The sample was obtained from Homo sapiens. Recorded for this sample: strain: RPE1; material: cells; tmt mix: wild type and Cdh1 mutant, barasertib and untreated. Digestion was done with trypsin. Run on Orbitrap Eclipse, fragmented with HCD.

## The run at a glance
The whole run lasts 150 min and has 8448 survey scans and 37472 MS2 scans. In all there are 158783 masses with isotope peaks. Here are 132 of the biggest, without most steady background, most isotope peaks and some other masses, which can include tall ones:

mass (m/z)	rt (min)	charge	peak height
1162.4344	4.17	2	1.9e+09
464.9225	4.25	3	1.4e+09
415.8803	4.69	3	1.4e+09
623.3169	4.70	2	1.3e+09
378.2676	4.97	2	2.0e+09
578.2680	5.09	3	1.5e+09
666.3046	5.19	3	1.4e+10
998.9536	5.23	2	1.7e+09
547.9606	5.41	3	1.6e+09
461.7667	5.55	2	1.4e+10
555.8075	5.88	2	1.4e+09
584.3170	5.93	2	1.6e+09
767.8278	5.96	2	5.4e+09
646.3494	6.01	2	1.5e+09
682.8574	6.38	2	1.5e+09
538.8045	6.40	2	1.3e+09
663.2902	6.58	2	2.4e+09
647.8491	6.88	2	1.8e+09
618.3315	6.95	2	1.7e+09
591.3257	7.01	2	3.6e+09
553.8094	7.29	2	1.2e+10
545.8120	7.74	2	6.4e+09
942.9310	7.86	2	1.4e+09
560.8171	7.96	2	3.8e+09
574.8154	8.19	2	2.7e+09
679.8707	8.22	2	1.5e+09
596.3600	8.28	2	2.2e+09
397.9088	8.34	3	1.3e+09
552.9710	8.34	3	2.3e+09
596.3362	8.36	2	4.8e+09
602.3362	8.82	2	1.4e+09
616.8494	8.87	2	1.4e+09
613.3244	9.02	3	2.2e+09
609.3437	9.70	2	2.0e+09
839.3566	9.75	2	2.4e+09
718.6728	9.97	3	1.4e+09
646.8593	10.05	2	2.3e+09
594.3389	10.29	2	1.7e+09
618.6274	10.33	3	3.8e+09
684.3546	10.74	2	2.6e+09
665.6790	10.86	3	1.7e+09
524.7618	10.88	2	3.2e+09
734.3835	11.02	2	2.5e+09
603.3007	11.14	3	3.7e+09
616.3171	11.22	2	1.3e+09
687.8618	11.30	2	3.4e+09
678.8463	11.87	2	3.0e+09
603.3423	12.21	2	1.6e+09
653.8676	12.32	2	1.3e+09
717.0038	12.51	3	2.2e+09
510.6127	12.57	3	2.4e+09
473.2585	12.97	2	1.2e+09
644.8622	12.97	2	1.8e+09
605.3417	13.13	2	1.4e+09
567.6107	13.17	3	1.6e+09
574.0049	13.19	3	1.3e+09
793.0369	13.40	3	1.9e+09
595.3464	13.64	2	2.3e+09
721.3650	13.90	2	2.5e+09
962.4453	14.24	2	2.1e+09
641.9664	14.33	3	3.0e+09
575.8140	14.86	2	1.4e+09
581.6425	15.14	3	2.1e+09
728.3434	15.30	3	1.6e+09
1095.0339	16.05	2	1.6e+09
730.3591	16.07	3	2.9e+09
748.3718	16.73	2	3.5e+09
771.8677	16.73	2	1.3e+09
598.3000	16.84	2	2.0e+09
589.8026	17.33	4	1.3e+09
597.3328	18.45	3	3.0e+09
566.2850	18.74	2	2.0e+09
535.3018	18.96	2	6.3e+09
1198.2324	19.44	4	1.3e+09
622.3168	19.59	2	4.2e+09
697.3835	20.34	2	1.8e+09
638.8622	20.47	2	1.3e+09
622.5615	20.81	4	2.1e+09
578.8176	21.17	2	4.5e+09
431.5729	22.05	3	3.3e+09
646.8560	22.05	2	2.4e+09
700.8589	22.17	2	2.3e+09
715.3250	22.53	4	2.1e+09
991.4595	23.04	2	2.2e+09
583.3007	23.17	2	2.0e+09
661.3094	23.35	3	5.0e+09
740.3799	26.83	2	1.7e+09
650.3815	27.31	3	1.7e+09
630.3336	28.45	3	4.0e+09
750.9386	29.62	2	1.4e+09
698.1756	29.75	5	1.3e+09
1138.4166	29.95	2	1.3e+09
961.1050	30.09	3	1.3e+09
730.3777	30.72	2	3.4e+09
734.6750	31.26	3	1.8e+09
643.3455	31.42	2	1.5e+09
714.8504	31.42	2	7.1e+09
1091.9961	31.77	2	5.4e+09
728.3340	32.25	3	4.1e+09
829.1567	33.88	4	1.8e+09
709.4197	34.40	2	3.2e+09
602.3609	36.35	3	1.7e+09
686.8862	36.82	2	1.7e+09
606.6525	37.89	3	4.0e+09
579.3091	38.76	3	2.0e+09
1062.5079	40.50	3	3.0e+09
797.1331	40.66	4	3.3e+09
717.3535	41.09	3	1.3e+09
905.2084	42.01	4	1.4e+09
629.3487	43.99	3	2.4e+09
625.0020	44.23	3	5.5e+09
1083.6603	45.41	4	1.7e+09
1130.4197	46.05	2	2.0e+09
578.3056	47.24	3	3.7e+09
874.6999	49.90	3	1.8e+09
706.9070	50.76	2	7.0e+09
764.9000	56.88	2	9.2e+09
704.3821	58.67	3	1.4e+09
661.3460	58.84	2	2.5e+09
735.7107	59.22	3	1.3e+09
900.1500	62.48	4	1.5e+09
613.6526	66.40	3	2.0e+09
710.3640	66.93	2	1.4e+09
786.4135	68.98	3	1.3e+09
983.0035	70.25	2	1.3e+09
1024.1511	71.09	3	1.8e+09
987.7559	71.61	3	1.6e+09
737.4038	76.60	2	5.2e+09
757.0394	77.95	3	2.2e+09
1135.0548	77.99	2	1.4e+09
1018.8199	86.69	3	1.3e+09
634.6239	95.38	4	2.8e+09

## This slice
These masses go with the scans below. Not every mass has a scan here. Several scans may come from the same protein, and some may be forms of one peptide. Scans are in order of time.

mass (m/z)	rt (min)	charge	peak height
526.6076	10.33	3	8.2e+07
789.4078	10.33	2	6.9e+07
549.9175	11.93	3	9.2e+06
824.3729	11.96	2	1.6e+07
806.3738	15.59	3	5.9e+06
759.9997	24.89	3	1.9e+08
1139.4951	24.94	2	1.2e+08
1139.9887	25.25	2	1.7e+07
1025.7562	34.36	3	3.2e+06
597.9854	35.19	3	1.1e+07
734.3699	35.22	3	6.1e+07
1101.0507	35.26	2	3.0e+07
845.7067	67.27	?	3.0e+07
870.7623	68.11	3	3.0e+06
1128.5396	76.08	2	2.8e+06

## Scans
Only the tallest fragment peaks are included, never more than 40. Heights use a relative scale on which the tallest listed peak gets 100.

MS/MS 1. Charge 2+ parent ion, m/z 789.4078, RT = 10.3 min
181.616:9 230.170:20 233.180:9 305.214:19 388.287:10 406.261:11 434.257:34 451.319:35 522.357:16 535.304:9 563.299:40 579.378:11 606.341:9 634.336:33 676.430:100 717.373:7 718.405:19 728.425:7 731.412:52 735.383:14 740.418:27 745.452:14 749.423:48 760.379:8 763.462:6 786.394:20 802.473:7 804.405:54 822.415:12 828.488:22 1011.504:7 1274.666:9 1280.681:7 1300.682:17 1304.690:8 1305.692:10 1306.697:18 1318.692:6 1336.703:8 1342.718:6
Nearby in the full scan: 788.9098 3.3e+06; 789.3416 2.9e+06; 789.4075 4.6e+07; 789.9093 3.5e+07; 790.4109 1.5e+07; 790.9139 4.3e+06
Peaks accounted for: 305.214 is whole tag, 406.261 is a1, 434.257 is b1, 451.319 is y1, 522.357 is y2, 535.304 is a2, 563.299 is b2, 579.378 is y3, 606.341 is a3, 634.336 is b3, 676.430 is y4, 717.373 is b4-H2O, 735.383 is b4, 740.418 is p-H3PO4^2, 745.452 is y5-H3PO4, 804.405 is b5-H3PO4
Peptide call: [TMTpro]-EEATS[Phospho]PGAK[TMTpro]
Estimated confidence: very likely
Close rivals: -
From: Transcription factor 20 (TCF20, Q9UGU0)

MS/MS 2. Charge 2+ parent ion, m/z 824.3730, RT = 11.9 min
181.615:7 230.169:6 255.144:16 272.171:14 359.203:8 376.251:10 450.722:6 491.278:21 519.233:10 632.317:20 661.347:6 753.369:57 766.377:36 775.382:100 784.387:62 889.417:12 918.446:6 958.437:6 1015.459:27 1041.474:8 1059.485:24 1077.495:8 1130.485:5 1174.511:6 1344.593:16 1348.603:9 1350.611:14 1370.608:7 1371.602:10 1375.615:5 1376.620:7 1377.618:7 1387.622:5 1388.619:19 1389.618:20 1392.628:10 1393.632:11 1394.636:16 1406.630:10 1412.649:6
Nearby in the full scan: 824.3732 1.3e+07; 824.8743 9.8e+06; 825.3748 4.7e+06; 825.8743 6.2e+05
Peaks accounted for: 255.144 is y2-NH3, 272.171 is y2, 359.203 is y3, 376.251 is b1, 491.278 is b2, 519.233 is y4, 632.317 is y5, 661.347 is b4-H3PO4, 775.382 is p-H3PO4^2, 889.417 is y7, 918.446 is b6-H3PO4, 958.437 is y8-H3PO4, 1059.485 is y9-H3PO4, 1174.511 is y10-H3PO4
Peptide call: [TMTpro]-ADTS[Phospho]QEIC[Carbamidomethyl]SPR
Estimated confidence: very likely
Close rivals: -
From: Nuclear pore complex protein Nup98-Nup96 (NUP98, P52948)

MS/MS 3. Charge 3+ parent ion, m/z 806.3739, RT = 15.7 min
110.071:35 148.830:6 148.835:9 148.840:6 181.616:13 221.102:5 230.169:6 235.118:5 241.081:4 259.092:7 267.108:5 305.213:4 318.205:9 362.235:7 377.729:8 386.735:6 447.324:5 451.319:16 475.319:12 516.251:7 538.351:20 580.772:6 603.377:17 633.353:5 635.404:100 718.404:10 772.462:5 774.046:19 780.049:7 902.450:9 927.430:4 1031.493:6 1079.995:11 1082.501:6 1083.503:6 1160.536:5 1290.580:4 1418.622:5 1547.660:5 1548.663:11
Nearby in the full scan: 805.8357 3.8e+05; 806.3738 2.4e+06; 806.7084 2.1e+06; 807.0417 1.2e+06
Peaks accounted for: 110.071 is imm H, 235.118 is internal-HP, 241.081 is internal-EE-H2O, 259.092 is internal-EE, 267.108 is internal-EH, 305.213 is whole tag, 318.205 is y3^2, 362.235 is b1, 377.729 is y4-H2O^2, 386.735 is y4^2, 447.324 is a2, 451.319 is y1, 475.319 is b2, 538.351 is y2, 603.377 is b3, 635.404 is y3, 718.404 is b4, 772.462 is y4, 902.450 is b6-H3PO4, 1031.493 is b7-H3PO4, 1160.536 is b8-H3PO4, 1418.622 is b10-H3PO4, 1547.660 is b11-H3PO4
Peptide call: [TMTpro]-GLQDS[Phospho]DEEEEEHPSK[TMTpro]
Estimated confidence: near certain
Close rivals: -
From: Nuclear pore complex protein Nup98-Nup96 (NUP98, P52948)

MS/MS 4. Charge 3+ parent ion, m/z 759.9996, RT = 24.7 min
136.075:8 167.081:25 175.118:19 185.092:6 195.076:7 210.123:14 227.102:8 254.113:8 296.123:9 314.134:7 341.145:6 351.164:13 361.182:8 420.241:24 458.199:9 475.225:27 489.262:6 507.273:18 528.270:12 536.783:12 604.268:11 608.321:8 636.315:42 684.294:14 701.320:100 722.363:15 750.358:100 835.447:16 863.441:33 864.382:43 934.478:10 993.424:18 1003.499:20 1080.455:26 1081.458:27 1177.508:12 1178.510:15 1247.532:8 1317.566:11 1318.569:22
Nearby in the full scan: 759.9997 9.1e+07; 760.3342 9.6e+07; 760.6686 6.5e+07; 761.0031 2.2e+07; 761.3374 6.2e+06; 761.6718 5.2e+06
Peaks accounted for: 136.075 is imm Y, 167.081 is internal-PS-H2O, 175.118 is y1, 185.092 is internal-PS, 227.102 is internal-PE, 296.123 is internal-PSE-H2O, 314.134 is internal-PSE, 341.145 is internal-PEN, 351.164 is y6^2, 361.182 is y3, 420.241 is b1, 458.199 is y4-NH3, 475.225 is y4, 489.262 is b2-H2O, 507.273 is b2, 604.268 is y5, 608.321 is a3, 636.315 is b3, 684.294 is y6-NH3, 701.320 is y6, 722.363 is a4, 750.358 is b4, 835.447 is a5, 863.441 is b5, 864.382 is y7, 934.478 is b6, 993.424 is y8, 1003.499 is b7-H3PO4, 1080.455 is y9, 1081.458 is y9 13C, 1177.508 is y10, 1178.510 is y10 13C, 1317.566 is y12-H3PO4
Peptide call: [TMTpro]-DSENLAS[Phospho]PSEYPENGER
Estimated confidence: near certain
Close rivals: -
From: Nuclear pore complex protein Nup98-Nup96 (NUP98, P52948)

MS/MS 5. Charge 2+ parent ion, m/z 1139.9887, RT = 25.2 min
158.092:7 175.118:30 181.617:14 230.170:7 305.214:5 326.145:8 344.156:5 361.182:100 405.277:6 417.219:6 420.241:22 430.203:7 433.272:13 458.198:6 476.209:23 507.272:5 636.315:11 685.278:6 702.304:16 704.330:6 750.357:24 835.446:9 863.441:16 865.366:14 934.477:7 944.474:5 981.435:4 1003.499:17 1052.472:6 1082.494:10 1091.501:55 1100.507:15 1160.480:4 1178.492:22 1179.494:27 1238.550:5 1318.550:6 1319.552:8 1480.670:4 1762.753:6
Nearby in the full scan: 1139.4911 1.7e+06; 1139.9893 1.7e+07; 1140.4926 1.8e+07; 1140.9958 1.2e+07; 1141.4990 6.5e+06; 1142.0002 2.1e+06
Compared with scan 4, the neutral mass is about 0.99 Da heavier. The peaks in common include scan 4's b1, b2, b3, b4, b5, b6, y1 and y3. Moved by the same mass: that scan's y4 to 476.209, y6 to 702.304, y7 to 865.366.
Peaks accounted for: 158.092 is y1-NH3, 175.118 is y1, 305.214 is whole tag, 344.156 is y3-NH3, 361.182 is y3, 420.241 is b1, 458.198 is y4-H2O, 476.209 is y4, 507.272 is b2, 636.315 is b3, 685.278 is y6-NH3, 702.304 is y6, 750.357 is b4, 835.446 is a5, 863.441 is b5, 865.366 is y7, 934.477 is b6, 1003.499 is b7-H2O, 1160.480 is y10-H3PO4, 1318.550 is y12-H3PO4, 1319.552 is y12-H3PO4 13C
Peptide call: [TMTpro]-DSENLASPS[Phospho]EYPEN[Deamidated]GER
Estimated confidence: likely
Close rivals: -
From: Nuclear pore complex protein Nup98-Nup96 (NUP98, P52948), if the peptide is right

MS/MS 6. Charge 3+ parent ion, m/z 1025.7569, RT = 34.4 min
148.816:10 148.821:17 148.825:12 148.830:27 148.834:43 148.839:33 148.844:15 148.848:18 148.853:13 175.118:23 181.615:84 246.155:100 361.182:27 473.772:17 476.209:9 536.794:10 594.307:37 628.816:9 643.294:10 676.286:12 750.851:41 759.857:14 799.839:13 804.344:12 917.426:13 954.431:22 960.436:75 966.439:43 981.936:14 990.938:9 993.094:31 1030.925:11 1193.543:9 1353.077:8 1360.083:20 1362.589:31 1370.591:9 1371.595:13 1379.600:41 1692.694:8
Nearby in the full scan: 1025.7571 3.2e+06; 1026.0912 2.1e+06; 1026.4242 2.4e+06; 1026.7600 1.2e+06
Peaks accounted for: 175.118 is y1, 246.155 is y2, 361.182 is y3, 473.772 is b7^2, 476.209 is y4, 536.794 is b9-H3PO4^2, 594.307 is b10-H3PO4^2, 643.294 is b10^2, 676.286 is y6, 799.839 is b13-H3PO4^2, 804.344 is y7, 917.426 is y8, 993.094 is p-H3PO4^3, 1030.925 is b17-H3PO4^2, 1193.543 is y10, 1379.600 is y12, 1692.694 is y15-H3PO4
Peptide call: [TMTpro]-GAASQARGS[Phospho]DS[Phospho]EDGEFEIQAEDDAR
Estimated confidence: likely
Close rivals: [TMTpro]-GAAS[Phospho]QARGSDS[Phospho]EDGEFEIQAEDDAR (long shot)
The site of the modification is ambiguous.
From: ATP-dependent RNA helicase DDX54 (DDX54, Q8TDD1)

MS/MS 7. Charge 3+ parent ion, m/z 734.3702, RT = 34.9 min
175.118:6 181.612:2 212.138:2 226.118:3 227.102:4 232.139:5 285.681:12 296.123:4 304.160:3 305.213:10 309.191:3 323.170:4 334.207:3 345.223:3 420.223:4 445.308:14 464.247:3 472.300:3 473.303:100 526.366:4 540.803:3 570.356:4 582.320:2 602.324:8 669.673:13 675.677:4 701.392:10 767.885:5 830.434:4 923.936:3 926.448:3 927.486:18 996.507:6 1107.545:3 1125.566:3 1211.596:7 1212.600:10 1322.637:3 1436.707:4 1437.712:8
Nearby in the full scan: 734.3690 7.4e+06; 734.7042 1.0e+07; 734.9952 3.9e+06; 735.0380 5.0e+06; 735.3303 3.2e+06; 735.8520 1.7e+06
Peaks accounted for: 175.118 is y1, 226.118 is internal-PQ, 227.102 is internal-PE, 232.139 is y2, 305.213 is whole tag, 323.170 is internal-PPQ, 345.223 is y3, 420.223 is internal-PPPQ, 445.308 is a2, 464.247 is y8^2, 473.303 is b2, 570.356 is b3, 602.324 is y5, 701.392 is y6, 830.434 is y7, 927.486 is y8, 996.507 is y9-H3PO4, 1211.596 is y11-H3PO4, 1212.600 is y11-H3PO4 13C, 1436.707 is y13-H3PO4
Peptide call: [TMTpro]-PAPPPQSQS[Phospho]PEVEQLGR
Estimated confidence: very likely
Close rivals: [TMTpro]-PAPPPQS[Phospho]QSPEVEQLGR (long shot)
The site of the modification is ambiguous.
From: Nuclear pore complex protein Nup98-Nup96 (NUP98, P52948)

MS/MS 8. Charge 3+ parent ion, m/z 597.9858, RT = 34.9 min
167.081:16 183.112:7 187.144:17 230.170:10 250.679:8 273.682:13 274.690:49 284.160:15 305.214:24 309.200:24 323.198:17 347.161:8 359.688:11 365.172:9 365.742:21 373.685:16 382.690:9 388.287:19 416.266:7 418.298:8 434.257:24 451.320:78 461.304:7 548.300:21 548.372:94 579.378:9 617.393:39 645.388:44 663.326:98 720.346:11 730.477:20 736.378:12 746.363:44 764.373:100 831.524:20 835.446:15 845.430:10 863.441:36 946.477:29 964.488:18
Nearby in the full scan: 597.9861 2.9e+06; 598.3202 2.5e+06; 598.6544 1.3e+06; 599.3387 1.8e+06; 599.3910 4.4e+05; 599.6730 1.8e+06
Peaks accounted for: 274.690 is y2^2, 305.214 is whole tag, 309.200 is y3-H3PO4^2, 365.742 is y4-H3PO4^2, 416.266 is y5-H3PO4^2, 434.257 is b1, 451.320 is y1, 548.300 is b2, 548.372 is y2, 617.393 is y3-H3PO4, 663.326 is b3, 730.477 is y4-H3PO4, 736.378 is a4, 746.363 is b4-H2O, 764.373 is b4, 831.524 is y5-H3PO4, 835.446 is a5, 845.430 is b5-H2O, 863.441 is b5, 946.477 is b6-H2O, 964.488 is b6
Peptide call: [TMTpro]-ENDTVTIS[Phospho]PK[TMTpro]
Estimated confidence: near certain
Close rivals: -
From: Transcription factor 20 (TCF20, Q9UGU0)

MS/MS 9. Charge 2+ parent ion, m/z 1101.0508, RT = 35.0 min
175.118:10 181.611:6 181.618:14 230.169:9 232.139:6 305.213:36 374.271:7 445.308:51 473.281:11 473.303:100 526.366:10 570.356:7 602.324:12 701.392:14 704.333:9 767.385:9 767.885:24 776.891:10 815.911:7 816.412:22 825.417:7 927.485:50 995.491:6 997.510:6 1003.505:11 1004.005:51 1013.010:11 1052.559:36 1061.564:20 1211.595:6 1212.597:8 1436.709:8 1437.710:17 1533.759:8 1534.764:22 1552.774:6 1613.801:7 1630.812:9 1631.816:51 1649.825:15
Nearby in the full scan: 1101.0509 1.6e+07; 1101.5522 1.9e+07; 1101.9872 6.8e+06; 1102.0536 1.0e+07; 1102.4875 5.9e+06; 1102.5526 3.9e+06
Same neutral mass as scan 7, in a different charge state and at about the same time. Recurring here: that scan's b2, b3, y1, y2, y5, y6 and y8.
Peaks accounted for: 175.118 is y1, 232.139 is y2, 305.213 is whole tag, 374.271 is a1, 445.308 is a2, 473.281 is y4, 473.303 is b2, 570.356 is b3, 602.324 is y5, 701.392 is y6, 767.385 is y14-H3PO4^2, 815.911 is y15-H3PO4^2, 927.485 is y8, 1211.595 is y11-H3PO4, 1212.597 is y11-H3PO4 13C, 1436.709 is y13-H3PO4, 1533.759 is y14-H3PO4
Peptide call: [TMTpro]-PAPPPQSQS[Phospho]PEVEQLGR
Estimated confidence: likely
Close rivals: [TMTpro]-PAPPPQS[Phospho]QSPEVEQLGR (long shot)
The site of the modification is ambiguous.
From: Nuclear pore complex protein Nup98-Nup96 (NUP98, P52948)

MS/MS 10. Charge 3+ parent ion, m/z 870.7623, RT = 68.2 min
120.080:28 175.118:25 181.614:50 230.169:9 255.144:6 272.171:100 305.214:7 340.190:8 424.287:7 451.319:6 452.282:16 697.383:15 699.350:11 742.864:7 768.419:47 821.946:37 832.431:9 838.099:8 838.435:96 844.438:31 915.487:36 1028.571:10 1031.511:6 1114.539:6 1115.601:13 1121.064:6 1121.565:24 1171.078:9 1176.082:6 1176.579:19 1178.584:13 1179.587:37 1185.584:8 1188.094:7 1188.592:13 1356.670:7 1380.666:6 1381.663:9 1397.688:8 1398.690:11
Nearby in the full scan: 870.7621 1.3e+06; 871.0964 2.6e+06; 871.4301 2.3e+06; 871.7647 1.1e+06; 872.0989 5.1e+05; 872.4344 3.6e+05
Peaks accounted for: 120.080 is imm F, 175.118 is y1, 255.144 is y2-NH3, 272.171 is y2, 305.214 is whole tag, 424.287 is a1, 452.282 is b1, 697.383 is b4, 699.350 is y12-H3PO4^2, 742.864 is y13-H3PO4^2, 768.419 is b5, 838.099 is p-H3PO4^3, 915.487 is b6, 1028.571 is b7, 1114.539 is y9-H3PO4, 1115.601 is b8, 1121.064 is b18-H3PO4^2, 1397.688 is y12-H3PO4, 1398.690 is y12-H3PO4 13C
Peptide call: [TMTpro]-FTSGAFLSPSVSVQEC[Carbamidomethyl]RT[Phospho]PR
Estimated confidence: likely
Close rivals: [TMTpro]-FTSGAFLSPSVS[Phospho]VQEC[Carbamidomethyl]RTPR (long shot)
The site of the modification is ambiguous.
From: Nuclear pore complex protein Nup98-Nup96 (NUP98, P52948)

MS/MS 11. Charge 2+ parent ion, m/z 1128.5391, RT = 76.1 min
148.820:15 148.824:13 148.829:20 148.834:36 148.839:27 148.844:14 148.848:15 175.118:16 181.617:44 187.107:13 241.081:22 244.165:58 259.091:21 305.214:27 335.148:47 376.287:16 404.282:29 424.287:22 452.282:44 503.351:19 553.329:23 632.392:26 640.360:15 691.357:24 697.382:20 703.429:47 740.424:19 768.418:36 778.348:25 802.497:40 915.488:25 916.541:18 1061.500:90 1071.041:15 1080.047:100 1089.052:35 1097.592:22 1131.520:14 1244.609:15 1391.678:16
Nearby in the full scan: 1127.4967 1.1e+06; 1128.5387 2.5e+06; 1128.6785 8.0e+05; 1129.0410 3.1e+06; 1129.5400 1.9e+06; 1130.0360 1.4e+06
Peaks accounted for: 175.118 is y1, 305.214 is whole tag, 335.148 is y2, 424.287 is a1, 452.282 is b1, 553.329 is b2, 640.360 is b3, 697.382 is b4, 740.424 is a5, 768.418 is b5, 778.348 is y6, 915.488 is b6, 1061.500 is y9, 1097.592 is b8-H3PO4
Peptide call: [TMTpro]-FTSGAFLS[Phospho]PSVSVQEC[Carbamidomethyl]R
Estimated confidence: near certain
Close rivals: -
From: Nuclear pore complex protein Nup98-Nup96 (NUP98, P52948)

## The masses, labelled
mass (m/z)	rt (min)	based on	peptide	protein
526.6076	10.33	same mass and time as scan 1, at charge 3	[TMTpro]-EEATS[Phospho]PGAK[TMTpro]	TCF20
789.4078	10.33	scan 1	[TMTpro]-EEATS[Phospho]PGAK[TMTpro]	TCF20
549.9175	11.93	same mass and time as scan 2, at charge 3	[TMTpro]-ADTS[Phospho]QEIC[Carbamidomethyl]SPR	NUP98
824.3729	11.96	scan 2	[TMTpro]-ADTS[Phospho]QEIC[Carbamidomethyl]SPR	NUP98
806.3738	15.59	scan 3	[TMTpro]-GLQDS[Phospho]DEEEEEHPSK[TMTpro]	NUP98
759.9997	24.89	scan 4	[TMTpro]-DSENLAS[Phospho]PSEYPENGER	NUP98
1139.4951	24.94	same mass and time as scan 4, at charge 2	[TMTpro]-DSENLAS[Phospho]PSEYPENGER	NUP98
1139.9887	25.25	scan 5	[TMTpro]-DSENLASPS[Phospho]EYPEN[Deamidated]GER (uncertain)	NUP98, if the peptide is right
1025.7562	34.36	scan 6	[TMTpro]-GAASQARGS[Phospho]DS[Phospho]EDGEFEIQAEDDAR (site uncertain)	DDX54
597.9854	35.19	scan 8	[TMTpro]-ENDTVTIS[Phospho]PK[TMTpro]	TCF20
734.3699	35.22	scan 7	[TMTpro]-PAPPPQSQS[Phospho]PEVEQLGR (site uncertain)	NUP98
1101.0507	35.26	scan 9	[TMTpro]-PAPPPQSQS[Phospho]PEVEQLGR (site uncertain)	NUP98
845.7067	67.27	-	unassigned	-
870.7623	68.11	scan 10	[TMTpro]-FTSGAFLSPSVSVQEC[Carbamidomethyl]RT[Phospho]PR (site uncertain)	NUP98
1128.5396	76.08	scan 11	[TMTpro]-FTSGAFLS[Phospho]PSVSVQEC[Carbamidomethyl]R	NUP98

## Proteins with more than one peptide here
- Scans 1 and 8: 2 peptides of Transcription factor 20 (TCF20, Q9UGU0). These scans cover residues 579-587 and 1515-1524 of its 1960 residues.
- Scans 2, 3, 4, 7, 9, 10 and 11: 6 peptides of Nuclear pore complex protein Nup98-Nup96 (NUP98, P52948). These scans cover residues 617-633, 884-898, 926-942, 1020-1030 and 1053-1072 of its 1817 residues. Scan 5 may belong here too.